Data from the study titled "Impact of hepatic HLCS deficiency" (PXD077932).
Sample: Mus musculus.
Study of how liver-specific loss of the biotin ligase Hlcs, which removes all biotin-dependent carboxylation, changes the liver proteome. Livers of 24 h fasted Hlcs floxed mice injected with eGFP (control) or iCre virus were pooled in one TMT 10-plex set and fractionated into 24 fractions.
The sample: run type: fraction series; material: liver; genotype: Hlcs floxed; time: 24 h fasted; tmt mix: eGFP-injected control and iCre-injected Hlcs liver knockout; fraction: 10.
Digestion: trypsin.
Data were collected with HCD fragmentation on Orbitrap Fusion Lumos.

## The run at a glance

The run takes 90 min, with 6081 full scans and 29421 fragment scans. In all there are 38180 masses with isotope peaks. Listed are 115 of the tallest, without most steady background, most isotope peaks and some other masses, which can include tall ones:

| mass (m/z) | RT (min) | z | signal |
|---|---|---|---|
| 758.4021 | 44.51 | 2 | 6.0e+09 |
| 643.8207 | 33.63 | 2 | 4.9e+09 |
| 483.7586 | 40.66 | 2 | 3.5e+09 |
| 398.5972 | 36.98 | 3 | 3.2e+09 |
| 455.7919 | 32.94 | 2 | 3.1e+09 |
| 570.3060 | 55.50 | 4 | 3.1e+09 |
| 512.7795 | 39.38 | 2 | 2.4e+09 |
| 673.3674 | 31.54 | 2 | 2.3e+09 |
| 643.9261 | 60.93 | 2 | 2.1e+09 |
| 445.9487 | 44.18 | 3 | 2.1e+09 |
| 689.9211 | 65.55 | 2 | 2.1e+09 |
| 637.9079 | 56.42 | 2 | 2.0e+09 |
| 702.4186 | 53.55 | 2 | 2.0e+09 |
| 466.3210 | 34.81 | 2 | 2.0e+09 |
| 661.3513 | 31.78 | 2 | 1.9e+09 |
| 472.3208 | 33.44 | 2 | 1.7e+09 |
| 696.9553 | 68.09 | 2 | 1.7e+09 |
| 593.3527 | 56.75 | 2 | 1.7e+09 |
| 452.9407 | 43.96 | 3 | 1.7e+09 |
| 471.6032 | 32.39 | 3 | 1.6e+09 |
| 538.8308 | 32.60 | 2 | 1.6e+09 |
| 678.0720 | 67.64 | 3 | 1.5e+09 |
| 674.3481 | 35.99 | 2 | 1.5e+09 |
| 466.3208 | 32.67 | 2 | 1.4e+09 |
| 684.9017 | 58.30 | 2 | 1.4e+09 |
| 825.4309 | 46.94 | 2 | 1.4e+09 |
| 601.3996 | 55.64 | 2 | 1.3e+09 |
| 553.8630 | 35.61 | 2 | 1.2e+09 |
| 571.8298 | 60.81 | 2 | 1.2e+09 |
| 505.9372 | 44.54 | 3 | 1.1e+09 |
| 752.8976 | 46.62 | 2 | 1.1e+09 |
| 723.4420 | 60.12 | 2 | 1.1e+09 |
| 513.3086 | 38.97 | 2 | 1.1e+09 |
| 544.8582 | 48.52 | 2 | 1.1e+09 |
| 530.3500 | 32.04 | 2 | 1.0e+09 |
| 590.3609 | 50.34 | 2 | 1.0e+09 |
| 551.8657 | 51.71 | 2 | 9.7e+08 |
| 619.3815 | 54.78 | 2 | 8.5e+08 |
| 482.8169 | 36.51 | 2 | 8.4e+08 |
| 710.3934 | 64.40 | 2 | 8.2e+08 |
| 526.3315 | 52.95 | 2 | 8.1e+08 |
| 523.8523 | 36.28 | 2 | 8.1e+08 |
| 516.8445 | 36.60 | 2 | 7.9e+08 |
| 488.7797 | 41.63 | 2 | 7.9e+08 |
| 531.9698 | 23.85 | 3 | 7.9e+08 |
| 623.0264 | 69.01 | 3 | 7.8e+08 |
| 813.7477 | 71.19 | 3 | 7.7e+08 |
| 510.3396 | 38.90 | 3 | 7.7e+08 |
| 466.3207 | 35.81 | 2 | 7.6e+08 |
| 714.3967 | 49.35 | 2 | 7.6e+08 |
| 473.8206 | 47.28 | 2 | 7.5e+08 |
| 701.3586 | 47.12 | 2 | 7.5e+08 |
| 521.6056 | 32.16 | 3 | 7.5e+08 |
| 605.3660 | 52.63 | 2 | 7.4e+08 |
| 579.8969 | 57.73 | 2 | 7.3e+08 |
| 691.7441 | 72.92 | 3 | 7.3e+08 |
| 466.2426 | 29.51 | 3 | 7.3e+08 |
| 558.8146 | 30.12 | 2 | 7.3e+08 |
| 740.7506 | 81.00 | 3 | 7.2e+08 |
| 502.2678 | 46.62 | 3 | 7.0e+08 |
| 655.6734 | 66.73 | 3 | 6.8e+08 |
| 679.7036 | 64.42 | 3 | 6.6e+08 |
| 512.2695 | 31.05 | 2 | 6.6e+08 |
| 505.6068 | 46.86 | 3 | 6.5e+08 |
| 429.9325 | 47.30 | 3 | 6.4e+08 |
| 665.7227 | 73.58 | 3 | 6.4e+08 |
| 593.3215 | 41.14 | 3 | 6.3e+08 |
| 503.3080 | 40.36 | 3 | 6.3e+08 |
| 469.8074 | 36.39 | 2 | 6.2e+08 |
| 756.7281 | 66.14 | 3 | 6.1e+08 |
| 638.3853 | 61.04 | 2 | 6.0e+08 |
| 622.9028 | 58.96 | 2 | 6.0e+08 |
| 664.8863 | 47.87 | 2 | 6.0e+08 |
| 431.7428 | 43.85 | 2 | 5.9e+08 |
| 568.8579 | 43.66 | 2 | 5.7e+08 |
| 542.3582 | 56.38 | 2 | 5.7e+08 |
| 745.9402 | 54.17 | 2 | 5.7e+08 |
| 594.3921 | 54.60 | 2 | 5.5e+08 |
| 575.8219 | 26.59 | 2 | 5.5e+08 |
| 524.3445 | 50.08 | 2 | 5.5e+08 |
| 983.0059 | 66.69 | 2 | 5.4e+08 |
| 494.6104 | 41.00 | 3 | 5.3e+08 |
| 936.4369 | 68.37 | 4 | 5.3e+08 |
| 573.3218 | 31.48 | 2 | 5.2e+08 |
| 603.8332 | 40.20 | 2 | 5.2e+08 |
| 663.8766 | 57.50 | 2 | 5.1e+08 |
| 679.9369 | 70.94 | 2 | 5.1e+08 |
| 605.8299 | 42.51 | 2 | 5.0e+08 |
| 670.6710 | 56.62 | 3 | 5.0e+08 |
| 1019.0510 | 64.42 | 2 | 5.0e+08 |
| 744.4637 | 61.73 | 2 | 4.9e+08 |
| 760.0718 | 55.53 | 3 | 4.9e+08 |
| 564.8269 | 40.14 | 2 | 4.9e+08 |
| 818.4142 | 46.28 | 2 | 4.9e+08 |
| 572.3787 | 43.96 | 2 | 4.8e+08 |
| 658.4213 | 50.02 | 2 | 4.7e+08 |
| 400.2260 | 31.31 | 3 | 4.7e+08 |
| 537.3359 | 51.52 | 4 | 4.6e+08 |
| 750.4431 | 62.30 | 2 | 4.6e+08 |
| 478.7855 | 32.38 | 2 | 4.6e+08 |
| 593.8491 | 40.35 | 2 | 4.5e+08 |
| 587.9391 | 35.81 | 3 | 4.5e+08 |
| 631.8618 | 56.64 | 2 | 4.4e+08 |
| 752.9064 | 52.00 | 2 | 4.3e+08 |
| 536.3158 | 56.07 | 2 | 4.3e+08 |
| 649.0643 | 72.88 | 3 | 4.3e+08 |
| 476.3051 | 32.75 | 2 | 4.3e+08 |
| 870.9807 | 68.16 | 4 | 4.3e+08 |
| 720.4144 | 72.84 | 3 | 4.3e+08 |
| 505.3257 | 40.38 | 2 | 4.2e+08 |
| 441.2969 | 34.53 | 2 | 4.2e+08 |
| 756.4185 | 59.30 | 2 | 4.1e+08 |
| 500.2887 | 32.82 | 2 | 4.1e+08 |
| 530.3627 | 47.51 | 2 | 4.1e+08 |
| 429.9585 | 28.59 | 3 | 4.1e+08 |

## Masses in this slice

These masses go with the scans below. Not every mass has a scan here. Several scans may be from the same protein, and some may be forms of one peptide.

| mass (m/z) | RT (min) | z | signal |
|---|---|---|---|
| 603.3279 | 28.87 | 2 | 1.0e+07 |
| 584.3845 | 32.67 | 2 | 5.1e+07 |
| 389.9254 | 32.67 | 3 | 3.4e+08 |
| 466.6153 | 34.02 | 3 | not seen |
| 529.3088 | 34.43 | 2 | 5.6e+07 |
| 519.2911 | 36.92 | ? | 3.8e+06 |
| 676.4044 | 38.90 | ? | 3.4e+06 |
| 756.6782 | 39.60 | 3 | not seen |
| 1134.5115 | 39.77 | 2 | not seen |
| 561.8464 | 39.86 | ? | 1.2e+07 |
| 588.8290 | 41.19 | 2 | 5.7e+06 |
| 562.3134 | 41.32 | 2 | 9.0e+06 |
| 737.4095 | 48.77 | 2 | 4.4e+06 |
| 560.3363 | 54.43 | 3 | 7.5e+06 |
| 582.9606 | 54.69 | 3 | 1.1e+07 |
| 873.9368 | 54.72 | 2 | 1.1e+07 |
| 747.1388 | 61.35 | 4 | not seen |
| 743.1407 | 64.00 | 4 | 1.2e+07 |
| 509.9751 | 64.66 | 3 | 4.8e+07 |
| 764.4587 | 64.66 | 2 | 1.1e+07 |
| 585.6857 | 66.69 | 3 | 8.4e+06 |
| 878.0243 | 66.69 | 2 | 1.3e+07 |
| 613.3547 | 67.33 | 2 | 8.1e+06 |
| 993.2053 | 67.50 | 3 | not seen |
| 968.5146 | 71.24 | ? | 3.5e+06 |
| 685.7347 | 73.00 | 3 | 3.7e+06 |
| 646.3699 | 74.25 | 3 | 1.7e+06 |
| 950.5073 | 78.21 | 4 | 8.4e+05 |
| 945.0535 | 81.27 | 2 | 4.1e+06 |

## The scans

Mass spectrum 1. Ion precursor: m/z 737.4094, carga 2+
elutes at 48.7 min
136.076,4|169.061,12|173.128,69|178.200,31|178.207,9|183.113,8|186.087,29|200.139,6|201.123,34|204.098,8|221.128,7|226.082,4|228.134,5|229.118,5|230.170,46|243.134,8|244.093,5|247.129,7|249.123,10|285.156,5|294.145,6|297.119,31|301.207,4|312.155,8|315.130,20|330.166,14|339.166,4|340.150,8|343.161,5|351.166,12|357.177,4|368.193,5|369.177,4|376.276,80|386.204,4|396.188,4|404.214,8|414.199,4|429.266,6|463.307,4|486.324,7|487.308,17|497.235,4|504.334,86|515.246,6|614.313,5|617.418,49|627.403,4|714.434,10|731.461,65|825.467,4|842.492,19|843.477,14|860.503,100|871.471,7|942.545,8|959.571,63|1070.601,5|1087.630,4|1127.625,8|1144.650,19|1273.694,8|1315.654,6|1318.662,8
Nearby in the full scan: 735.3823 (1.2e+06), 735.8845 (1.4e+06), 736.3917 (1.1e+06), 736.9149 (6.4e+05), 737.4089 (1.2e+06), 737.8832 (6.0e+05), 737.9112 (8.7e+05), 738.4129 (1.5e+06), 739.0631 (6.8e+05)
Leading candidate: SLEGQVENLQK[TMT6plex]
P(correct): 99%
Source protein: Nucleoprotein TPR (Tpr, F6ZDS4)
Interpreted peaks: 376.276 y1; 504.334 y2; 617.418 y3; 731.461 y4; 860.503 y5; 959.571 y6; 1087.630 y7; 1144.650 y8; 1273.694 y9; 201.123 b2; 330.166 b3; 515.246 b5; 614.313 b6; 486.324 y2-18; 487.308 y2-17; 714.434 y4-17; 842.492 y5-18; 843.477 y5-17; 942.545 y6-17; 1070.601 y7-17; 1127.625 y8-17; 183.113 b2-18; 312.155 b3-18; 369.177 b4-18; 497.235 b5-18; 173.128 a2; 186.087 int(GQ); 200.139 int(QV-28); 226.082 int(EN-18); 228.134 int(QV); 229.118 int(VE); 243.134 int(LE); 244.093 int(EN); 285.156 int(GQV); 297.119 int(EGQ-18); 315.130 int(EGQ); 339.166 int(QVE-18); 343.161 int(VEN); 357.177 int(QVE); 414.199 int(EGQV); 230.170 cleaved tag

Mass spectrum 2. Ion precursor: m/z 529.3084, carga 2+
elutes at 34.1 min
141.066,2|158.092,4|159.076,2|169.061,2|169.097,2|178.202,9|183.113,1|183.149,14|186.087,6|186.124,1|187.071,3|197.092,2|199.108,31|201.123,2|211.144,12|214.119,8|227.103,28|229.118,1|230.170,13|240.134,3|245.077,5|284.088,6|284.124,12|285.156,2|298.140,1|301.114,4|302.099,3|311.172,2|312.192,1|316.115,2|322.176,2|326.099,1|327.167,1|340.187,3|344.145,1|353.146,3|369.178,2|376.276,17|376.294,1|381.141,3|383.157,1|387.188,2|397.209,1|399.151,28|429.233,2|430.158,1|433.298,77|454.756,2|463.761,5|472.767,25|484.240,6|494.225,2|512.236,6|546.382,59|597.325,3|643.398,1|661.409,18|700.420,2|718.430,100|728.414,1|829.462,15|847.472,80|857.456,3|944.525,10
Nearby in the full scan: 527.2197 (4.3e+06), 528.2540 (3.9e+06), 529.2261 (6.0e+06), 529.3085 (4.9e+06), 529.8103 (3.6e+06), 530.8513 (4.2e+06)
Leading candidate: LPEGDLGK[TMT6plex]
P(correct): 99%
Source protein: Eukaryotic translation initiation factor 5A-1 (Eif5a, P63242)
Interpreted peaks: 376.276 y1; 433.298 y2; 546.382 y3; 661.409 y4; 718.430 y5; 847.472 y6; 944.525 y7; 472.767 y7(2+); 211.144 b2; 340.187 b3; 397.209 b4; 512.236 b5; 643.398 y4-18; 700.420 y5-18; 829.462 y6-18; 463.761 y7-18(2+); 322.176 b3-18; 494.225 b5-18; 183.149 a2; 312.192 a3; 484.240 a5; 159.076 int(EG-28); 169.061 int(EG-18); 187.071 int(EG); 199.108 int(PE-28); 201.123 int(DL-28); 227.103 int(PE); 229.118 int(DL); 284.088 int(EGD-18); 284.124 int(PEG); 302.099 int(EGD); 399.151 int(PEGD); 230.170 cleaved tag

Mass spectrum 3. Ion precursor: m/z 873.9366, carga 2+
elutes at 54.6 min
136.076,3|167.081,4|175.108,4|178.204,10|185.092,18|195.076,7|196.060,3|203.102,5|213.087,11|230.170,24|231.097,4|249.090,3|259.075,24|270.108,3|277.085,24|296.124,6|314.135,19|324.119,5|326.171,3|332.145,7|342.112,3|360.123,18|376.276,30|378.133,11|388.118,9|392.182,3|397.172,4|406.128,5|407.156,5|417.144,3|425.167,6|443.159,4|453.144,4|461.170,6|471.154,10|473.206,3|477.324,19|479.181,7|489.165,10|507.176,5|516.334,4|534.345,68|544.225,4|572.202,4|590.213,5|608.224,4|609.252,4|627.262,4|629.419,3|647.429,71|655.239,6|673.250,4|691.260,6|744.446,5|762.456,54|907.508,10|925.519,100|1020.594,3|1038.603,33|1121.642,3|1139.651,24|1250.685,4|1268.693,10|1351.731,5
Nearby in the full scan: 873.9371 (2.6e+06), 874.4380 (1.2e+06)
Leading candidate: TTEM[Oxidation]ETIYDLGTK[TMT6plex]
P(correct): 99%
Source protein: RuvB-like 2 (Ruvbl2, Q9WTM5)
Interpreted peaks: 376.276 y1; 477.324 y2; 534.345 y3; 647.429 y4; 762.456 y5; 925.519 y6; 1038.603 y7; 1139.651 y8; 1268.693 y9; 203.102 b2; 332.145 b3; 479.181 b4; 608.224 b5; 516.334 y3-18; 629.419 y4-18; 744.446 y5-18; 907.508 y6-18; 1020.594 y7-18; 1121.642 y8-18; 1250.685 y9-18; 1351.731 y10-64; 185.092 b2-18; 314.135 b3-18; 461.170 b4-18; 544.225 b5-64; 590.213 b5-18; 691.260 b6-18; 175.108 a2; 213.087 int(TE-18); 231.097 int(TE); 249.090 int(EM[Oxidation]-28); 259.075 int(EM[Oxidation]-18); 277.085 int(EM[Oxidation]); 360.123 int(TEM[Oxidation]-18); 378.133 int(TEM[Oxidation]); 388.118 int(EM[Oxidation]E-18); 392.182 int(IYD); 406.128 int(EM[Oxidation]E); 507.176 int(TEM[Oxidation]E); 136.076 imm(Y); 230.170 cleaved tag

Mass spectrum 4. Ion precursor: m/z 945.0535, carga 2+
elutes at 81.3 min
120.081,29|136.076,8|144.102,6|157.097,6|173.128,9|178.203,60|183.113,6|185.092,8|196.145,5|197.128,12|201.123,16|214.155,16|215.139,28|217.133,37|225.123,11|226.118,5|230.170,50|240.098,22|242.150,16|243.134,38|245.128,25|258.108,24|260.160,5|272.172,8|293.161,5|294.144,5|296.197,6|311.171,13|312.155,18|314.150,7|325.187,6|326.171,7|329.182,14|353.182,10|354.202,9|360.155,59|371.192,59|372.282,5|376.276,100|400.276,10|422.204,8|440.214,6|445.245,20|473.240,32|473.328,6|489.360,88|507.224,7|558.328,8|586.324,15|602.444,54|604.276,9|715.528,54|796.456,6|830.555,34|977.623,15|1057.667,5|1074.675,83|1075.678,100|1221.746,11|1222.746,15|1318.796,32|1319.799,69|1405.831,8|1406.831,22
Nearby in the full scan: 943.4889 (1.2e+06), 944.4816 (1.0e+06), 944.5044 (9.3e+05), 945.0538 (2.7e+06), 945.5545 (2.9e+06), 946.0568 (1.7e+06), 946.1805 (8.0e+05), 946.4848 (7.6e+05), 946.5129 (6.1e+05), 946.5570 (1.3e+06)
Leading candidate: IEQLSPFPFDLLLK[TMT6plex]
P(correct): 99%
Source protein: 2-oxoglutarate dehydrogenase complex component E1 (Ogdh, Q60597)
Interpreted peaks: 376.276 y1; 489.360 y2; 602.444 y3; 715.528 y4; 830.555 y5; 977.623 y6; 1074.675 y7; 1221.746 y8; 1318.796 y9; 1405.831 y10; 243.134 b2; 371.192 b3; 225.123 b2-18; 353.182 b3-18; 215.139 a2; 157.097 int(SP-28); 173.128 int(LS-28); 183.113 int(LS-18); 185.092 int(SP); 201.123 int(LS); 214.155 int(QL-28); 217.133 int(PF-28); 240.098 int(EQ-18); 242.150 int(QL); 245.128 int(PF); 258.108 int(EQ); 311.171 int(QLS-18); 329.182 int(QLS); 360.155 int(PFD); 445.245 int(LSPF); 473.240 int(PFDL); 507.224 int(FPFD); 586.324 int(PFDLL); 604.276 int(PFPFD); 120.081 imm(F); 230.170 cleaved tag; 1075.678 y7 M+1; 1222.746 y8 M+1

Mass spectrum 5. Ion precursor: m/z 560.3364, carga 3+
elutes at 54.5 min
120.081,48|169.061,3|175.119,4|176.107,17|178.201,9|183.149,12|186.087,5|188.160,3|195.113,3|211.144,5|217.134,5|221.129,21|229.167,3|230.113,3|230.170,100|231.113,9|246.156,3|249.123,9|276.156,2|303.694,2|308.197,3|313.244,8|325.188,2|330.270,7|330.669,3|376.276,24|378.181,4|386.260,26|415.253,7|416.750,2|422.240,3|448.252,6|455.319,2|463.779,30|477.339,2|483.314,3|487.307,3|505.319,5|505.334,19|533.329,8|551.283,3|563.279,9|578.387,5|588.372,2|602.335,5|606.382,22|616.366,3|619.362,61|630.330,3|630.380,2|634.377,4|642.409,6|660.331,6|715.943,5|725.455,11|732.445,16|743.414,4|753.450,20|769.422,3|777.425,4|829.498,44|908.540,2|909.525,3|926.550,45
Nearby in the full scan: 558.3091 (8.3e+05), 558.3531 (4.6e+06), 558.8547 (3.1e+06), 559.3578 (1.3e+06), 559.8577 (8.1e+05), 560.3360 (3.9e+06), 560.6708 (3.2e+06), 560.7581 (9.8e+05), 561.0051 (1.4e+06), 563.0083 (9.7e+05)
Leading candidate: FTFK[TMT6plex]PPINEK[TMT6plex]
P(correct): 99%
Source protein: Cytochrome P450 2J5 (Cyp2j5, O54749)
Interpreted peaks: 376.276 y1; 505.319 y2; 619.362 y3; 732.445 y4; 829.498 y5; 415.253 y5(2+); 926.550 y6; 463.779 y6(2+); 642.409 y7(2+); 715.943 y8(2+); 249.123 b2; 753.450 b4; 487.307 y2-18; 602.335 y3-17; 908.540 y6-18; 909.525 y6-17; 231.113 b2-18; 378.181 b3-18; 416.750 b5-18(2+); 221.129 a2; 725.455 a4; 183.149 int(PI-28); 195.113 int(PP); 211.144 int(PI); 308.197 int(PPI); 325.188 int(PIN); 422.240 int(PPIN); 455.319 int(K[TMT6plex]P); 477.339 int(FK[TMT6plex]-28); 505.334 int(FK[TMT6plex]); 551.283 int(PPINE); 588.372 int(TFK[TMT6plex]-18); 606.382 int(TFK[TMT6plex]); 120.081 imm(F); 230.170 cleaved tag

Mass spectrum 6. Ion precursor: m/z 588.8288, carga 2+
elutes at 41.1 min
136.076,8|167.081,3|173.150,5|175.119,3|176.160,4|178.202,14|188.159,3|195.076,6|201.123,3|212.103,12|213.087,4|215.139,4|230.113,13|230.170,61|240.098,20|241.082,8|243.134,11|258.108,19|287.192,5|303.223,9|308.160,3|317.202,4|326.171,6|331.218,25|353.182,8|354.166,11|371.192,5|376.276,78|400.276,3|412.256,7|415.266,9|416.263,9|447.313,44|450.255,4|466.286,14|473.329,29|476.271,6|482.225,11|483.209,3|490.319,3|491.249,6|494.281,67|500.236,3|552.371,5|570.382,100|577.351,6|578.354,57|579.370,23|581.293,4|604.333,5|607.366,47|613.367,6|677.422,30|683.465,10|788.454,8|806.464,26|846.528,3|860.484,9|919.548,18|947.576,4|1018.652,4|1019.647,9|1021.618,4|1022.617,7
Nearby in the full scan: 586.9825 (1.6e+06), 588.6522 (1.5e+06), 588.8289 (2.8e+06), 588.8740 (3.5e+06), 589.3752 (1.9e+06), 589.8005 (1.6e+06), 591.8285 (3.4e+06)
Leading candidate: QEIEVMAK[TMT6plex]
P(correct): 99%
Source protein: CAAX prenyl protease 1 homolog (Zmpste24, Q80W54)
Interpreted peaks: 376.276 y1; 447.313 y2; 578.354 y3; 677.422 y4; 806.464 y5; 919.548 y6; 258.108 b2; 371.192 b3; 500.236 b4; 788.454 y5-18; 240.098 b2-18; 241.082 b2-17; 353.182 b3-18; 354.166 b3-17; 482.225 b4-18; 483.209 b4-17; 581.293 b5-18; 230.113 a2; 230.170 cleaved tag

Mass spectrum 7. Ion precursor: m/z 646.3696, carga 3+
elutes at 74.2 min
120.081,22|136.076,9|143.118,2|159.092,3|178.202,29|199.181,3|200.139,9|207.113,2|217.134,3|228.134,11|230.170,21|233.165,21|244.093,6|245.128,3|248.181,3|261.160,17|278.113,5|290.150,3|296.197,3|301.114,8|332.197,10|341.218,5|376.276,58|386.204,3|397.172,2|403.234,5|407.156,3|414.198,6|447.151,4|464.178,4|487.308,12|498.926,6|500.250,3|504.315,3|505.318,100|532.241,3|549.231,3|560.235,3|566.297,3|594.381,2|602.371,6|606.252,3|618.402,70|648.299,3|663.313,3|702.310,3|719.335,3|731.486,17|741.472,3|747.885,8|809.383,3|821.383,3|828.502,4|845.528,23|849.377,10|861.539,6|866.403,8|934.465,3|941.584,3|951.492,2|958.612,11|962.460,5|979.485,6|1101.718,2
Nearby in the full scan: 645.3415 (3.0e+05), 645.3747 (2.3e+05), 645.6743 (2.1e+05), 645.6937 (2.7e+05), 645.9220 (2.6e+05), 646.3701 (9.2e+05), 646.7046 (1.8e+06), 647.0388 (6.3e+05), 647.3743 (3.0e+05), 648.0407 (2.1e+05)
Leading candidate: LFAAYNEGIINLLEK[TMT6plex]
P(correct): 99%
Source protein: Phosphatidylinositol-binding clathrin assembly protein (Picalm, Q7M6Y3)
Interpreted peaks: 376.276 y1; 505.318 y2; 618.402 y3; 731.486 y4; 845.528 y5; 958.612 y6; 261.160 b2; 332.197 b3; 403.234 b4; 566.297 b5; 809.383 b7; 866.403 b8; 979.485 b9; 487.308 y2-18; 828.502 y5-17; 941.584 y6-17; 663.313 b6-17; 849.377 b8-17; 962.460 b9-17; 233.165 a2; 951.492 a9; 200.139 int(IN-28); 228.134 int(IN); 244.093 int(NE); 278.113 int(YN); 290.150 int(FAA); 301.114 int(NEG); 341.218 int(IIN); 407.156 int(YNE); 414.198 int(NEGI); 464.178 int(YNEG); 120.081 imm(F); 136.076 imm(Y); 230.170 cleaved tag

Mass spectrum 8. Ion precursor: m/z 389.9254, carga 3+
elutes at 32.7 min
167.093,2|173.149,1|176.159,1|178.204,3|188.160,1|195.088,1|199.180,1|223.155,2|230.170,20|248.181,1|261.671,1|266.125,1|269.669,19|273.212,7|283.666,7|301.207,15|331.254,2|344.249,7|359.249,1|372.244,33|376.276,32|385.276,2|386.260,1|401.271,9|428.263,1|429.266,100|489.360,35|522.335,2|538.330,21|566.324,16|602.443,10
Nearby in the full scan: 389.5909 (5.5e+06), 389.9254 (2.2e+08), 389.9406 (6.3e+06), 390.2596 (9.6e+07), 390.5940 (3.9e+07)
Leading candidate: [TMT6plex]-AAGHLLK[TMT6plex]
P(correct): 99%
Source protein: Methyltransferase-like 26 (Mettl26, Q9DCS2)
Interpreted peaks: 376.276 y1; 489.360 y2; 602.443 y3; 301.207 b1; 372.244 b2; 429.266 b3; 566.324 b4; 283.666 b4(2+); 359.249 y1-17; 273.212 a1; 344.249 a2; 401.271 a3; 538.330 a4; 167.093 int(GH-28); 195.088 int(GH); 266.125 int(AGH); 230.170 cleaved tag

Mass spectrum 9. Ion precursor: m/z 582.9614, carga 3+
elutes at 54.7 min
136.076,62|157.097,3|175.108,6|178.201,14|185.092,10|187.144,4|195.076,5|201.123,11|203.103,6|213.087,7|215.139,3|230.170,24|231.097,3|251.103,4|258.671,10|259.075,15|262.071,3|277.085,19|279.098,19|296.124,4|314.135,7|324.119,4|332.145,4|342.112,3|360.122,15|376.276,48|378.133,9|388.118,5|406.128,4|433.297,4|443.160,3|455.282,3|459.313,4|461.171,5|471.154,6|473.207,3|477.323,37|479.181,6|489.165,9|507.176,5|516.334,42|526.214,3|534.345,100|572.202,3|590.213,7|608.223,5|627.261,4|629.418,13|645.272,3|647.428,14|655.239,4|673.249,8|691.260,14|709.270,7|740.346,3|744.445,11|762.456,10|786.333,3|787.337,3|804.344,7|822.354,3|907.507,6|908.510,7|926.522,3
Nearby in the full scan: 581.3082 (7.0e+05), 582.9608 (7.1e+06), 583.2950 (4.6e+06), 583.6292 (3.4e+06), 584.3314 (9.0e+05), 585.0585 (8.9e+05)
Same neutral mass as scan 3, in a different charge state and at about the same time. Shared peaks include that scan's b3, b4, b5, y1, y2, y3, y4 and y5.
Leading candidate: TTEM[Oxidation]ETIYDLGTK[TMT6plex]
P(correct): 99%
Source protein: RuvB-like 2 (Ruvbl2, Q9WTM5)
Interpreted peaks: 376.276 y1; 477.323 y2; 534.345 y3; 647.428 y4; 762.456 y5; 203.103 b2; 332.145 b3; 479.181 b4; 608.223 b5; 709.270 b6; 822.354 b7; 459.313 y2-18; 516.334 y3-18; 258.671 y3-18(2+); 629.418 y4-18; 744.445 y5-18; 907.507 y6-18; 185.092 b2-18; 314.135 b3-18; 461.171 b4-18; 590.213 b5-18; 645.272 b6-64; 691.260 b6-18; 804.344 b7-18; 175.108 a2; 187.144 int(TI-28); 213.087 int(TE-18); 215.139 int(TI); 231.097 int(TE); 251.103 int(YD-28); 259.075 int(EM[Oxidation]-18); 277.085 int(EM[Oxidation]); 279.098 int(YD); 360.122 int(TEM[Oxidation]-18); 378.133 int(TEM[Oxidation]); 388.118 int(EM[Oxidation]E-18); 406.128 int(EM[Oxidation]E); 507.176 int(TEM[Oxidation]E); 136.076 imm(Y); 230.170 cleaved tag

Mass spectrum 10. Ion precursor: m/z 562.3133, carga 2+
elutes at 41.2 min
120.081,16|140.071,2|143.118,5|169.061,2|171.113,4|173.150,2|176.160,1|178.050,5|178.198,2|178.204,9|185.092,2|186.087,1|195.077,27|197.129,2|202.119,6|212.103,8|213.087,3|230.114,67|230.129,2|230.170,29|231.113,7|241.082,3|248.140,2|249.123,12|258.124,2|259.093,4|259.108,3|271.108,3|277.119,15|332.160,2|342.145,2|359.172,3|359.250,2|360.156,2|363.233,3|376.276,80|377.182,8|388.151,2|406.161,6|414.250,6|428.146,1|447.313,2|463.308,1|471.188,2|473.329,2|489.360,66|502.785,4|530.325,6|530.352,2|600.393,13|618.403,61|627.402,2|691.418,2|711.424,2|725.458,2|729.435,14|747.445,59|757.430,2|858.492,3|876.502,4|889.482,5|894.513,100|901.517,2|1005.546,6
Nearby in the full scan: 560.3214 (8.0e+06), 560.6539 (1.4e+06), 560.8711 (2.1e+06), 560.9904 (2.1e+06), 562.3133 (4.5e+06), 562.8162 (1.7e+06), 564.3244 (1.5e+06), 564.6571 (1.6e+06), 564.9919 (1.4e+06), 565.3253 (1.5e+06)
Leading candidate: TQFEELK[TMT6plex]
P(correct): 99%
Source protein: Nucleoprotein TPR (Tpr, F6ZDS4)
Interpreted peaks: 376.276 y1; 489.360 y2; 618.403 y3; 747.445 y4; 894.513 y5; 230.114 b2; 377.182 b3; 359.250 y1-17; 600.393 y3-18; 729.435 y4-18; 876.502 y5-18; 1005.546 y6-17; 502.785 y6-18(2+); 212.103 b2-18; 213.087 b2-17; 359.172 b3-18; 360.156 b3-17; 202.119 a2; 241.082 int(EE-18); 249.123 int(FE-28); 259.093 int(EE); 259.108 int(FE-18); 277.119 int(FE); 388.151 int(FEE-18); 406.161 int(FEE); 120.081 imm(F); 230.170 cleaved tag

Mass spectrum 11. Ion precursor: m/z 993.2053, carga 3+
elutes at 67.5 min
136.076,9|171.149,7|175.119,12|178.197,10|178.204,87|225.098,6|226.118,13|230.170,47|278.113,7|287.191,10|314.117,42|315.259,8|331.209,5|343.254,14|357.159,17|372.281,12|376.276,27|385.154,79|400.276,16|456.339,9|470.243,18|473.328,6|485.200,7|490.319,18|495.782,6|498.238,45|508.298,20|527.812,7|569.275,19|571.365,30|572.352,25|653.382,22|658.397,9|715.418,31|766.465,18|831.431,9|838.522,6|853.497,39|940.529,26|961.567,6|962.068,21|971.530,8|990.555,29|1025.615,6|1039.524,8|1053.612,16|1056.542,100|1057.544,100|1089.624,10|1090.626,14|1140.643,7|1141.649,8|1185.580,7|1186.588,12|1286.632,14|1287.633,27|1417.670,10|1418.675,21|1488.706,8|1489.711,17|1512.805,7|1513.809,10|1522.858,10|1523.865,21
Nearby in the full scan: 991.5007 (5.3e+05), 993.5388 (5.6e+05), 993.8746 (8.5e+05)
Leading candidate: [TMT6plex]-IIDSGPQLSGSLDYNVVHSLYNK[TMT6plex]
P(correct): 99%
Source protein: Protein FAM91A1 (Fam91a1, Q3UVG3)
Interpreted peaks: 376.276 y1; 490.319 y2; 653.382 y3; 766.465 y4; 853.497 y5; 990.555 y6; 495.782 y6(2+); 1089.624 y7; 343.254 b1; 456.339 b2; 571.365 b3; 658.397 b4; 715.418 b5; 940.529 b7; 1053.612 b8; 1140.643 b9; 1512.805 b13; 315.259 a1; 1025.615 a8; 136.076 imm(Y); 230.170 cleaved tag; 1090.626 y7 M+1; 1141.649 b9 M+1; 1513.809 b13 M+1

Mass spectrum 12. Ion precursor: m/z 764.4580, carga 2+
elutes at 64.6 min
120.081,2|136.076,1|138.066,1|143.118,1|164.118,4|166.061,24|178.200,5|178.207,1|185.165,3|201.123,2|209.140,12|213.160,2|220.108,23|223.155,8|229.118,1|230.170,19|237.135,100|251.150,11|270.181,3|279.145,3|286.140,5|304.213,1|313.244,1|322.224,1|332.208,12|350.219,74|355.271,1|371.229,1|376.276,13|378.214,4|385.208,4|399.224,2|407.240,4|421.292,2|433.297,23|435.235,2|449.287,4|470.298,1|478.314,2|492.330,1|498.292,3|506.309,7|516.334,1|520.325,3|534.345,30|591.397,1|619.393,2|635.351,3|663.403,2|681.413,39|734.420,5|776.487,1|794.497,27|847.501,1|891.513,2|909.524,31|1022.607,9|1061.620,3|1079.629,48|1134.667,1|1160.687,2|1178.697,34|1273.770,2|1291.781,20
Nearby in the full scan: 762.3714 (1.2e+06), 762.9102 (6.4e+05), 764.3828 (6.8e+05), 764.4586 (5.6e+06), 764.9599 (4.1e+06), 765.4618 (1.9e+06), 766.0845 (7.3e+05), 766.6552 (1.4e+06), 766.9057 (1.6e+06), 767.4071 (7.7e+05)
Leading candidate: VHLVGIDIFTGK[TMT6plex]
P(correct): 99%
Source protein: Eukaryotic translation initiation factor 5A-1 (Eif5a, P63242) (or a close relative)
Interpreted peaks: 376.276 y1; 433.297 y2; 534.345 y3; 681.413 y4; 794.497 y5; 909.524 y6; 1022.607 y7; 1079.629 y8; 1178.697 y9; 1291.781 y10; 237.135 b2; 350.219 b3; 449.287 b4; 506.309 b5; 619.393 b6; 734.420 b7; 847.501 b8; 516.334 y3-18; 663.403 y4-18; 776.487 y5-18; 891.513 y6-18; 1061.620 y8-18; 1160.687 y9-18; 1273.770 y10-18; 332.208 b3-18; 209.140 a2; 322.224 a3; 421.292 a4; 478.314 a5; 591.397 a6; 185.165 int(LV-28); 201.123 int(ID-28); 213.160 int(LV); 223.155 int(HL-28); 229.118 int(ID); 251.150 int(HL); 270.181 int(LVG); 286.140 int(GID); 385.208 int(VGID); 399.224 int(GIDI); 407.240 int(HLVG); 120.081 imm(F); 230.170 cleaved tag

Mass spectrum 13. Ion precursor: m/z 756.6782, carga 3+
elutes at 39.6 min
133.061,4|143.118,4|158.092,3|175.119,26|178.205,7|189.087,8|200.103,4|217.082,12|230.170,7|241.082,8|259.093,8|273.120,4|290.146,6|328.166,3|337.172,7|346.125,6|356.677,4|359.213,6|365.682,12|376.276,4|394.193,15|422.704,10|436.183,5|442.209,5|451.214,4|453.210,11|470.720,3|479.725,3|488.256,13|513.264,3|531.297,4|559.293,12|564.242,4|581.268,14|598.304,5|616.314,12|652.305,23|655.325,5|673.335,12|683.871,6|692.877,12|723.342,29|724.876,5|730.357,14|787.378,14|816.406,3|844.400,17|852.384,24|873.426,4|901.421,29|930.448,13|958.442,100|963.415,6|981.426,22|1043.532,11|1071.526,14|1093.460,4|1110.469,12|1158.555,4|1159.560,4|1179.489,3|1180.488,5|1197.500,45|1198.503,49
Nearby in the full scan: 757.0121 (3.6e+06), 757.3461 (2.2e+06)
Leading candidate: [TMT6plex]-EEAGGGGGGGISEEEAAQYDR
P(correct): 99%
Source protein: SUMO-activating enzyme subunit 1 (Sae1, Q9R1T2)
Interpreted peaks: 175.119 y1; 290.146 y2; 453.210 y3; 581.268 y4; 652.305 y5; 723.342 y6; 852.384 y7; 981.426 y8; 1110.469 y9; 1197.500 y10; 359.213 b1; 488.256 b2; 559.293 b3; 616.314 b4; 673.335 b5; 730.357 b6; 787.378 b7; 844.400 b8; 901.421 b9; 958.442 b10; 1071.526 b11; 1158.555 b12; 158.092 y1-17; 273.120 y2-17; 436.183 y3-17; 564.242 y4-17; 963.415 y8-18; 1179.489 y10-18; 598.304 b4-18; 655.325 b5-18; 531.297 a3; 816.406 a8; 873.426 a9; 930.448 a10; 1043.532 a11; 189.087 int(SE-28); 200.103 int(AQ); 217.082 int(SE); 241.082 int(EE-18); 259.093 int(EE); 346.125 int(SEE); 230.170 cleaved tag; 1159.560 b12 M+1; 1180.488 y10-18 M+1; 1198.503 y10 M+1

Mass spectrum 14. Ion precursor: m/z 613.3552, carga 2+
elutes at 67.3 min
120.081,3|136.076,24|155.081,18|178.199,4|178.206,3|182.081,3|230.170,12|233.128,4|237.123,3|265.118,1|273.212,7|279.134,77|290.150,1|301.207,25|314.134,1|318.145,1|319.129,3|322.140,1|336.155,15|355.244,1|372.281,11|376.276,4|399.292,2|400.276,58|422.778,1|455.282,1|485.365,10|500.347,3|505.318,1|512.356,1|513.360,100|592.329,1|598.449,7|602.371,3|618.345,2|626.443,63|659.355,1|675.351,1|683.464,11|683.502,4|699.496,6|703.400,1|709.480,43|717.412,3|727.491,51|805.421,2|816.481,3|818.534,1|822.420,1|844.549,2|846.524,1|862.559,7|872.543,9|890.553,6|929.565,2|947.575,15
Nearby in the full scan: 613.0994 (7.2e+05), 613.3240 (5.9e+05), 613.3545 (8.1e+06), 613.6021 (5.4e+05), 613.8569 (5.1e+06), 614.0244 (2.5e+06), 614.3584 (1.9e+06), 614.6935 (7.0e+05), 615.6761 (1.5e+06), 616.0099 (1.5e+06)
Leading candidate: [TMT6plex]-AVLITYGPY
P(correct): 99%
Source protein: Methyltransferase-like 26 (Mettl26, Q9DCS2)
Interpreted peaks: 182.081 y1; 279.134 y2; 336.155 y3; 301.207 b1; 400.276 b2; 513.360 b3; 626.443 b4; 727.491 b5; 890.553 b6; 947.575 b7; 318.145 y3-18; 709.480 b5-18; 872.543 b6-18; 929.565 b7-18; 273.212 a1; 372.281 a2; 485.365 a3; 598.449 a4; 699.496 a5; 862.559 a6; 155.081 int(GP); 237.123 int(TY-28); 265.118 int(TY); 322.140 int(TYG); 136.076 imm(Y); 230.170 cleaved tag

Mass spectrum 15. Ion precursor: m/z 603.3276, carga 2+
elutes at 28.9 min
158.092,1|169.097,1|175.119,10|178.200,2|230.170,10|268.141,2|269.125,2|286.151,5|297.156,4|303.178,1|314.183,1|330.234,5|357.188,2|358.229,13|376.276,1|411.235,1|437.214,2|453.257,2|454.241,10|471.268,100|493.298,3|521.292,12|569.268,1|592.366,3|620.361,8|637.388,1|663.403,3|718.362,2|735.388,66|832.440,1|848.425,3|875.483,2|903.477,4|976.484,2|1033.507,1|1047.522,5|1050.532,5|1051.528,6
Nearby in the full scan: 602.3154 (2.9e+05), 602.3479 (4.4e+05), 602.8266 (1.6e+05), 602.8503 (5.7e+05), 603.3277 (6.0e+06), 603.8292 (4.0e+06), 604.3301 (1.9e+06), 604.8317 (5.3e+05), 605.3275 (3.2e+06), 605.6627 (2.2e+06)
Leading candidate: [TMT6plex]-QYVDPAQR
P(correct): 99%
Source protein: Methyltransferase-like 26 (Mettl26, Q9DCS2)
Interpreted peaks: 175.119 y1; 303.178 y2; 471.268 y4; 848.425 y7; 358.229 b1; 521.292 b2; 620.361 b3; 735.388 b4; 832.440 b5; 903.477 b6; 158.092 y1-17; 286.151 y2-17; 357.188 y3-17; 453.257 y4-18; 454.241 y4-17; 569.268 y5-17; 718.362 b4-17; 330.234 a1; 493.298 a2; 592.366 a3; 875.483 a6; 169.097 int(PA); 297.156 int(PAQ); 230.170 cleaved tag

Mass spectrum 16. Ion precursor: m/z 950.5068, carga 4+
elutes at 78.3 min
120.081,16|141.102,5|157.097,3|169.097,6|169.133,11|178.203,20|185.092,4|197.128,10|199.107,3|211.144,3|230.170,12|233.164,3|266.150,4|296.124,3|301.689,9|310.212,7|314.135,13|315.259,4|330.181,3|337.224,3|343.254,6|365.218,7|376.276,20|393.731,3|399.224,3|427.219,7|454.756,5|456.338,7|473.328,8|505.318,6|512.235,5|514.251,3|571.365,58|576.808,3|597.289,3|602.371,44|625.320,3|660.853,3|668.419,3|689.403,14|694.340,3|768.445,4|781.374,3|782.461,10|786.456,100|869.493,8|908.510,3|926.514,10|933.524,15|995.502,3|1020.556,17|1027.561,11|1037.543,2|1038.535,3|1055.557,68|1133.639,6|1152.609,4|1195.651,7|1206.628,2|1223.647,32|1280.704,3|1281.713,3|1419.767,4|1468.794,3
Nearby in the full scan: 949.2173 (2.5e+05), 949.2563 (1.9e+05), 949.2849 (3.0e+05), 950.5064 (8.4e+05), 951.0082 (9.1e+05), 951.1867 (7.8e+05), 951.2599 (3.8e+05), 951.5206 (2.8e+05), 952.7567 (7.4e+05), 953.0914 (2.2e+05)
Leading candidate: [TMT6plex]-ILDPNSGEPAPVLSSPTPTDLSTFLSFPSPEK[TMT6plex]
P(correct): 99%
Source protein: Ran GTPase-activating protein 1 (Rangap1, P46061)
Interpreted peaks: 376.276 y1; 505.318 y2; 602.371 y3; 301.689 y3(2+); 689.403 y4; 786.456 y5; 393.731 y5(2+); 933.524 y6; 1020.556 y7; 1133.639 y8; 1280.704 y9; 1468.794 y11; 343.254 b1; 456.338 b2; 571.365 b3; 668.419 b4; 782.461 b5; 869.493 b6; 926.514 b7; 1055.557 b8; 1152.609 b9; 1223.647 b10; 1419.767 b12; 768.445 y5-18; 908.510 b7-18; 1037.543 b8-18; 1038.535 b8-17; 1206.628 b10-17; 315.259 a1; 1027.561 a8; 1195.651 a10; 141.102 int(PA-28); 157.097 int(SP-28); 169.097 int(PA); 169.133 int(PV-28); 185.092 int(SP); 197.128 int(PV); 199.107 int(PT); 266.150 int(PAP); 296.124 int(PTD-18); 310.212 int(PVL); 314.135 int(PTD); 365.218 int(PAPV); 427.219 int(PTDL); 512.235 int(PTPTD); 514.251 int(PTDLS); 625.320 int(PTPTDL); 120.081 imm(F); 230.170 cleaved tag; 1281.713 y9 M+1

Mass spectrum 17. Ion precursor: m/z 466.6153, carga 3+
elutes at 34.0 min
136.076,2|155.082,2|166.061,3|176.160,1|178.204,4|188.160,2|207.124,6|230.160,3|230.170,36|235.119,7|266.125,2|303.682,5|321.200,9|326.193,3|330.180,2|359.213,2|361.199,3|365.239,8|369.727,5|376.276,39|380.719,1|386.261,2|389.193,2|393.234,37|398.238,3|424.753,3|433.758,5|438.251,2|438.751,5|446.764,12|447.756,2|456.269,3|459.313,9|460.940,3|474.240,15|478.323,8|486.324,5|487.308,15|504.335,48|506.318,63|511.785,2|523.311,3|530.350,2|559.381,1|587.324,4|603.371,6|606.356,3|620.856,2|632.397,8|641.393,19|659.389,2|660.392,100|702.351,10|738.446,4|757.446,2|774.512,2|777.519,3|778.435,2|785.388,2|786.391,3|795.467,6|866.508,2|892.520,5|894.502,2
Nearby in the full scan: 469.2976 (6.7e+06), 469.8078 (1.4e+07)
Leading candidate: [TMT6plex]-YLPGPHQK[TMT6plex]
P(correct): 99%
Source protein: Cytochrome P450 2J5 (Cyp2j5, O54749)
Interpreted peaks: 376.276 y1; 504.335 y2; 641.393 y3; 321.200 y3(2+); 738.446 y4; 369.727 y4(2+); 795.467 y5; 398.238 y5(2+); 892.520 y6; 446.764 y6(2+); 393.234 b1; 506.318 b2; 603.371 b3; 660.392 b4; 757.446 b5; 894.502 b6; 447.756 b6(2+); 511.785 b7(2+); 486.324 y2-18; 487.308 y2-17; 778.435 y5-17; 438.251 y6-17(2+); 438.751 b6-18(2+); 365.239 a1; 478.323 a2; 632.397 a4; 866.508 a6; 460.940 prec-17(3+); 155.082 int(PG); 207.124 int(PH-28); 235.119 int(PH); 266.125 int(HQ); 389.193 int(PGPH); 136.076 imm(Y); 230.170 cleaved tag

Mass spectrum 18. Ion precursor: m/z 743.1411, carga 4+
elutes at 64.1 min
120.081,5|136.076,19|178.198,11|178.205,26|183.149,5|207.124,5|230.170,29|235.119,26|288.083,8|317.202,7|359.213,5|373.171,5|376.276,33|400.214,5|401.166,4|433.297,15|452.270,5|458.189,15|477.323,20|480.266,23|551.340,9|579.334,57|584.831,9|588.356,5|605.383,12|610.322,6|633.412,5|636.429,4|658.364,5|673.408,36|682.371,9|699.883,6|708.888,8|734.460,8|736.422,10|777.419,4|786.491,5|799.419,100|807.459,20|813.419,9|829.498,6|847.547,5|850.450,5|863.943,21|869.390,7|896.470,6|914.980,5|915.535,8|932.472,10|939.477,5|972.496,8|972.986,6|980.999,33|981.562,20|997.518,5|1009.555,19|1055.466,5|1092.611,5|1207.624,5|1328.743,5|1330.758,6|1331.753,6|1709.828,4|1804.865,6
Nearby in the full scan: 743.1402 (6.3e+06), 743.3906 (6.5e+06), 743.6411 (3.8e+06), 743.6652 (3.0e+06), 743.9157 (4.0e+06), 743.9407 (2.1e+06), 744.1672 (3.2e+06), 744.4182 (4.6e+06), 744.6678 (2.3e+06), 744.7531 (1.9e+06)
Leading candidate: [TMT6plex]-SYVYGPIPHTFDRDWVAMQTK[TMT6plex]
P(correct): 99%
Source protein: Cytochrome c oxidase subunit 4 isoform 1, mitochondrial (Cox4i1, P19783)
Interpreted peaks: 376.276 y1; 477.323 y2; 605.383 y3; 736.422 y4; 807.459 y5; 1092.611 y7; 1207.624 y8; 682.371 y9(2+); 813.419 y11(2+); 863.943 y12(2+); 932.472 y13(2+); 980.999 y14(2+); 317.202 b1; 480.266 b2; 579.334 b3; 799.419 b5; 896.470 b6; 1009.555 b7; 939.477 b14(2+); 588.356 y3-17; 452.270 a2; 551.340 a3; 981.562 a7; 207.124 int(PH-28); 235.119 int(PH); 120.081 imm(F); 136.076 imm(Y); 230.170 cleaved tag

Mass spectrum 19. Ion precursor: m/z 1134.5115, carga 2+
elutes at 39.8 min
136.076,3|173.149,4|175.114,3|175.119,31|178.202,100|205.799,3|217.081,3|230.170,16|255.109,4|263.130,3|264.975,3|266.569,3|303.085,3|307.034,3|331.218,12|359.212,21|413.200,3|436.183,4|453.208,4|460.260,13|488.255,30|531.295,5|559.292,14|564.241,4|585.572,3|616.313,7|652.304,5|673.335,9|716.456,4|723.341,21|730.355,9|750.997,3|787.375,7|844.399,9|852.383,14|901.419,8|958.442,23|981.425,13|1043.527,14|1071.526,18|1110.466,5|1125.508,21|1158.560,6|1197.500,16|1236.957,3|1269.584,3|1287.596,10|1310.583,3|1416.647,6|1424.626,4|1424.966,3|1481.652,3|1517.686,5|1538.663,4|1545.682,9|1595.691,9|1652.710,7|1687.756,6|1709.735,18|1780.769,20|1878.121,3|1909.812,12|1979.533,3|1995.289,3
The same neutral mass as scan 13, at another charge and at about the same time. The peaks in common include scan 13's y1, y3, y5, y6, y7, y8, y9 and y10.
Leading candidate: [TMT6plex]-EEAGGGGGGGISEEEAAQYDR
P(correct): 99%
Source protein: SUMO-activating enzyme subunit 1 (Sae1, Q9R1T2)
Interpreted peaks: 175.119 y1; 453.208 y3; 652.304 y5; 723.341 y6; 852.383 y7; 981.425 y8; 1110.466 y9; 1197.500 y10; 1310.583 y11; 1424.626 y13; 1481.652 y14; 1538.663 y15; 1595.691 y16; 1652.710 y17; 1709.735 y18; 1780.769 y19; 1909.812 y20; 359.212 b1; 488.255 b2; 559.292 b3; 616.313 b4; 673.335 b5; 730.355 b6; 787.375 b7; 844.399 b8; 901.419 b9; 958.442 b10; 1071.526 b11; 1158.560 b12; 1287.596 b13; 1416.647 b14; 1545.682 b15; 1687.756 b17; 436.183 y3-17; 564.241 y4-17; 1269.584 b13-18; 331.218 a1; 460.260 a2; 531.295 a3; 1043.527 a11; 1517.686 a15; 1125.508 prec-18(2+); 217.081 int(SE); 136.076 imm(Y); 230.170 cleaved tag

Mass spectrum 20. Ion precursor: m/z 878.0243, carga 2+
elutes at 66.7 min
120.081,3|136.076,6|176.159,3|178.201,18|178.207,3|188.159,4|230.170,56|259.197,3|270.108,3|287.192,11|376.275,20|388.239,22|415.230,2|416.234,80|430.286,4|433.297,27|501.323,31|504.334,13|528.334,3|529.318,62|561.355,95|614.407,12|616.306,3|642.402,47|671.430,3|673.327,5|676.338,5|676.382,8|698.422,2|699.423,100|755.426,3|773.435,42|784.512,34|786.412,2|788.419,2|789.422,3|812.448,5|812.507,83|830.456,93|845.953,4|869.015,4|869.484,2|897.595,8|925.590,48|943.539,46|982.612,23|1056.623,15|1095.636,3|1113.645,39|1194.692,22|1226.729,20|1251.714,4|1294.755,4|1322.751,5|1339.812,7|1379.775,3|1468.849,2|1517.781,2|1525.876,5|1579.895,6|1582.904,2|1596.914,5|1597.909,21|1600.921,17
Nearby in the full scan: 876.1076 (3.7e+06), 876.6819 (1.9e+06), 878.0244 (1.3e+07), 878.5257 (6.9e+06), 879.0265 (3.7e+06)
Leading candidate: [TMT6plex]-GEILGLLGPDGAGK[TMT6plex]
P(correct): 99%
Source protein: ATP-binding cassette sub-family A member 6 (Abca6, Q8K441)
Interpreted peaks: 376.275 y1; 433.297 y2; 504.334 y3; 561.355 y4; 676.382 y5; 773.435 y6; 830.456 y7; 943.539 y8; 1056.623 y9; 1113.645 y10; 1226.729 y11; 1339.812 y12; 1468.849 y13; 287.192 b1; 416.234 b2; 529.318 b3; 642.402 b4; 699.423 b5; 812.507 b6; 925.590 b7; 982.612 b8; 1194.692 b10; 1251.714 b11; 1322.751 b12; 1379.775 b13; 755.426 y6-18; 812.448 y7-18; 1095.636 y10-18; 259.197 a1; 388.239 a2; 501.323 a3; 614.407 a4; 671.430 a5; 784.512 a6; 897.595 a7; 1294.755 a12; 869.015 prec-18(2+); 270.108 int(GPD); 230.170 cleaved tag

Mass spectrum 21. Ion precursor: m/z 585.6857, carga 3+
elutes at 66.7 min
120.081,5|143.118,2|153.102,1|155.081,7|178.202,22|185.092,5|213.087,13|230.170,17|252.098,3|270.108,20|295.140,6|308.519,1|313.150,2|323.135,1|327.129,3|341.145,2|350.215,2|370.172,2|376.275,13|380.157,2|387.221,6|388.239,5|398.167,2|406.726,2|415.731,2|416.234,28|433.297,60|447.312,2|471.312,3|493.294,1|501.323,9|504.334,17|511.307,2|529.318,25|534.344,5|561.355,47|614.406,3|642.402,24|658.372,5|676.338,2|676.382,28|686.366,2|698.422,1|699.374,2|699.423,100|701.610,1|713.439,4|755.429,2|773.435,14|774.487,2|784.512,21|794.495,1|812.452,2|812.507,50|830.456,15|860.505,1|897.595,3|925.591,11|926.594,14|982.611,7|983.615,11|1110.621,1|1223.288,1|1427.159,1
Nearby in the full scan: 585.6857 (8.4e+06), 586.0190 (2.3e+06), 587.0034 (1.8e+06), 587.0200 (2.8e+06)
Same neutral mass as scan 20, at another charge and at about the same time. Shared peaks include scan 20's b8, y1, y2, y3, y4, y5, y6 and y7.
Leading candidate: [TMT6plex]-GEILGLLGPDGAGK[TMT6plex]
P(correct): 99%
Source protein: ATP-binding cassette sub-family A member 6 (Abca6, Q8K441)
Interpreted peaks: 376.275 y1; 433.297 y2; 504.334 y3; 561.355 y4; 676.382 y5; 773.435 y6; 387.221 y6(2+); 830.456 y7; 415.731 y7(2+); 416.234 b2; 529.318 b3; 642.402 b4; 699.423 b5; 812.507 b6; 925.591 b7; 982.611 b8; 658.372 y5-18; 755.429 y6-18; 812.452 y7-18; 406.726 y7-18(2+); 511.307 b3-18; 794.495 b6-18; 388.239 a2; 501.323 a3; 614.406 a4; 784.512 a6; 897.595 a7; 155.081 int(GP); 185.092 int(PD-28); 213.087 int(PD); 270.108 int(GPD); 327.129 int(GPDG); 341.145 int(PDGA); 398.167 int(PDGAG); 230.170 cleaved tag

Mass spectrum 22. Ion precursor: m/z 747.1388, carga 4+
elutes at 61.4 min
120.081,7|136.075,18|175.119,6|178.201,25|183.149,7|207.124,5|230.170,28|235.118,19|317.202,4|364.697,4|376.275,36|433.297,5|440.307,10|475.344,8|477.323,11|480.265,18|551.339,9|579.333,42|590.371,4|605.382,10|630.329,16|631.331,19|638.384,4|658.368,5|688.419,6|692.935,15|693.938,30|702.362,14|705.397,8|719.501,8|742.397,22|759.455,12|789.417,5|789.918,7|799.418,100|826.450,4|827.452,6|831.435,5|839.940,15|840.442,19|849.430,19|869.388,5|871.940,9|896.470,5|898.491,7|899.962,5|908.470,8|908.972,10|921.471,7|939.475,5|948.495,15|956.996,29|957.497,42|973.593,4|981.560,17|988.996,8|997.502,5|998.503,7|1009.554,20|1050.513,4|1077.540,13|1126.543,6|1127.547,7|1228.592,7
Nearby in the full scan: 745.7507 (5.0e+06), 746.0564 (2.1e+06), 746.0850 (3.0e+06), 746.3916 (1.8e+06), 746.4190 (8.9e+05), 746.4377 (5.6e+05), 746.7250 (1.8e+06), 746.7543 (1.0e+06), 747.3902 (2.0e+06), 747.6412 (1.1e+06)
Compared with scan 18, this peptide measures about 15.99 Da heavier. Shared peaks include that scan's b3, b5, b6, b7, b14(2+), y1, y2 and y3. Moved by the same mass, divided by the ion's charge: scan 18's y12(2+) to 871.940, y14(2+) to 988.996.
Leading candidate: [TMT6plex]-SYVYGPIPHTFDRDWVAM[Oxidation]QTK[TMT6plex]
P(correct): 99%
Source protein: Cytochrome c oxidase subunit 4 isoform 1, mitochondrial (Cox4i1, P19783)
Interpreted peaks: 376.275 y1; 477.323 y2; 605.382 y3; 871.940 y12(2+); 988.996 y14(2+); 317.202 b1; 480.265 b2; 579.333 b3; 742.397 b4; 799.418 b5; 896.470 b6; 1009.554 b7; 939.475 b14(2+); 688.419 y4-64; 759.455 y5-64; 839.940 y12-64(2+); 956.996 y14-64(2+); 551.339 a3; 981.560 a7; 120.081 imm(F); 136.075 imm(Y); 230.170 cleaved tag; 840.442 y12-64(2+) M+1; 957.497 y14-64(2+) M+1

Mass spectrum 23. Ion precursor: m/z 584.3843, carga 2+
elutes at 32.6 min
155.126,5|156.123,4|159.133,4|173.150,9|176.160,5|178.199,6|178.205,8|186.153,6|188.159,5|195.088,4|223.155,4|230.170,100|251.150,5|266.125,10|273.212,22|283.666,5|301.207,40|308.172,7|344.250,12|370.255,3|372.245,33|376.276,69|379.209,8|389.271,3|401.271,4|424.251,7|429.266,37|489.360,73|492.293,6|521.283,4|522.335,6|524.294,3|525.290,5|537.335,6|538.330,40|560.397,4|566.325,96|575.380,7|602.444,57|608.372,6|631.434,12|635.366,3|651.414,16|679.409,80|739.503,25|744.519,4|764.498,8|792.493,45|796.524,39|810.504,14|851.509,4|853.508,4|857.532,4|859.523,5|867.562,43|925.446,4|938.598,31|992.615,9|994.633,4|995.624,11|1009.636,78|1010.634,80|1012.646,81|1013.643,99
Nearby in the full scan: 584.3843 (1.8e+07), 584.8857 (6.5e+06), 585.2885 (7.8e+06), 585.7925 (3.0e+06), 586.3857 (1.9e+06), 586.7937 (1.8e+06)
Same neutral mass as scan 8, in a different charge state and at about the same time. Shared peaks include that scan's b1, b2, b3, b4, b4(2+), y1, y2 and y3.
Leading candidate: [TMT6plex]-AAGHLLK[TMT6plex]
P(correct): 98%
Source protein: Methyltransferase-like 26 (Mettl26, Q9DCS2)
Interpreted peaks: 376.276 y1; 489.360 y2; 602.444 y3; 739.503 y4; 370.255 y4(2+); 796.524 y5; 867.562 y6; 301.207 b1; 372.245 b2; 429.266 b3; 566.325 b4; 283.666 b4(2+); 679.409 b5; 792.493 b6; 273.212 a1; 344.250 a2; 401.271 a3; 538.330 a4; 651.414 a5; 764.498 a6; 575.380 prec-18(2+); 195.088 int(GH); 223.155 int(HL-28); 251.150 int(HL); 266.125 int(AGH); 308.172 int(GHL); 379.209 int(AGHL); 230.170 cleaved tag

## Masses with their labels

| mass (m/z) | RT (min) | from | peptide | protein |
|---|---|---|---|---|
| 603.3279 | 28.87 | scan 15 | [TMT6plex]-QYVDPAQR | Mettl26 |
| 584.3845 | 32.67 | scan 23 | [TMT6plex]-AAGHLLK[TMT6plex] | Mettl26 |
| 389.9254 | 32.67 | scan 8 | [TMT6plex]-AAGHLLK[TMT6plex] | Mettl26 |
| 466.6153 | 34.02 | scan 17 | [TMT6plex]-YLPGPHQK[TMT6plex] | Cyp2j5 |
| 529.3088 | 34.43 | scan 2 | LPEGDLGK[TMT6plex] | Eif5a |
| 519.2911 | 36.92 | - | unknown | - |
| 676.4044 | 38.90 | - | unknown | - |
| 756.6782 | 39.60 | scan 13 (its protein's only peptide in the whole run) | [TMT6plex]-EEAGGGGGGGISEEEAAQYDR | Sae1 (rests on one peptide) |
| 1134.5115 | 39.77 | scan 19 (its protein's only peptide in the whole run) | [TMT6plex]-EEAGGGGGGGISEEEAAQYDR | Sae1 (rests on one peptide) |
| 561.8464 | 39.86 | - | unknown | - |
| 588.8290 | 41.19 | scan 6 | QEIEVMAK[TMT6plex] | Zmpste24 |
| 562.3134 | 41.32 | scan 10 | TQFEELK[TMT6plex] | Tpr |
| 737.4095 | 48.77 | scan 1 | SLEGQVENLQK[TMT6plex] | Tpr |
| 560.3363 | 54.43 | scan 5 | FTFK[TMT6plex]PPINEK[TMT6plex] | Cyp2j5 |
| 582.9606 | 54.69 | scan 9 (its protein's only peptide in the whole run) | TTEM[Oxidation]ETIYDLGTK[TMT6plex] | Ruvbl2 (rests on one peptide) |
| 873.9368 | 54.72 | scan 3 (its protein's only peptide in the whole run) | TTEM[Oxidation]ETIYDLGTK[TMT6plex] | Ruvbl2 (rests on one peptide) |
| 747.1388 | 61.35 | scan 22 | [TMT6plex]-SYVYGPIPHTFDRDWVAM[Oxidation]QTK[TMT6plex] | Cox4i1 |
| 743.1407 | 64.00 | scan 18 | [TMT6plex]-SYVYGPIPHTFDRDWVAMQTK[TMT6plex] | Cox4i1 |
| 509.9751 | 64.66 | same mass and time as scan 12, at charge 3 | VHLVGIDIFTGK[TMT6plex] | Eif5a (or a close relative) |
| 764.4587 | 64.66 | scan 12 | VHLVGIDIFTGK[TMT6plex] | Eif5a (or a close relative) |
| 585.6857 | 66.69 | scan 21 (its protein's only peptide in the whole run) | [TMT6plex]-GEILGLLGPDGAGK[TMT6plex] | Abca6 (rests on one peptide) |
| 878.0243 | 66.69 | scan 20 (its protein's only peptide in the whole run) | [TMT6plex]-GEILGLLGPDGAGK[TMT6plex] | Abca6 (rests on one peptide) |
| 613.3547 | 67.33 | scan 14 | [TMT6plex]-AVLITYGPY | Mettl26 |
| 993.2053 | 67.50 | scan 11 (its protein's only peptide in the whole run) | [TMT6plex]-IIDSGPQLSGSLDYNVVHSLYNK[TMT6plex] | Fam91a1 (rests on one peptide) |
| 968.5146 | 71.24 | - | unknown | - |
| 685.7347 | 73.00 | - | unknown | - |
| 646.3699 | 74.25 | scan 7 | LFAAYNEGIINLLEK[TMT6plex] | Picalm |
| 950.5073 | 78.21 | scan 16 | [TMT6plex]-ILDPNSGEPAPVLSSPTPTDLSTFLSFPSPEK[TMT6plex] | Rangap1 |
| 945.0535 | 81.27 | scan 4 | IEQLSPFPFDLLLK[TMT6plex] | Ogdh |

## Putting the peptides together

- Scans 1 and 10: 2 peptides of Nucleoprotein TPR (Tpr, F6ZDS4). These scans cover residues 1517-1523 and 1566-1576 of its 2431 residues.
- Scans 2 and 12: 2 peptides of Eukaryotic translation initiation factor 5A-1 (Eif5a, P63242). These scans cover residues 56-67 and 114-121 of its 154 residues. 1 of the peptides could also come from a close relative.
- Scans 5 and 17: 2 peptides of Cytochrome P450 2J5 (Cyp2j5, O54749). These scans cover residues 239-246 and 468-477 of its 501 residues.
- Scans 8, 14, 15 and 23: 3 peptides of Methyltransferase-like 26 (Mettl26, Q9DCS2). These scans cover residues 20-27, 125-131 and 134-142 of its 204 residues.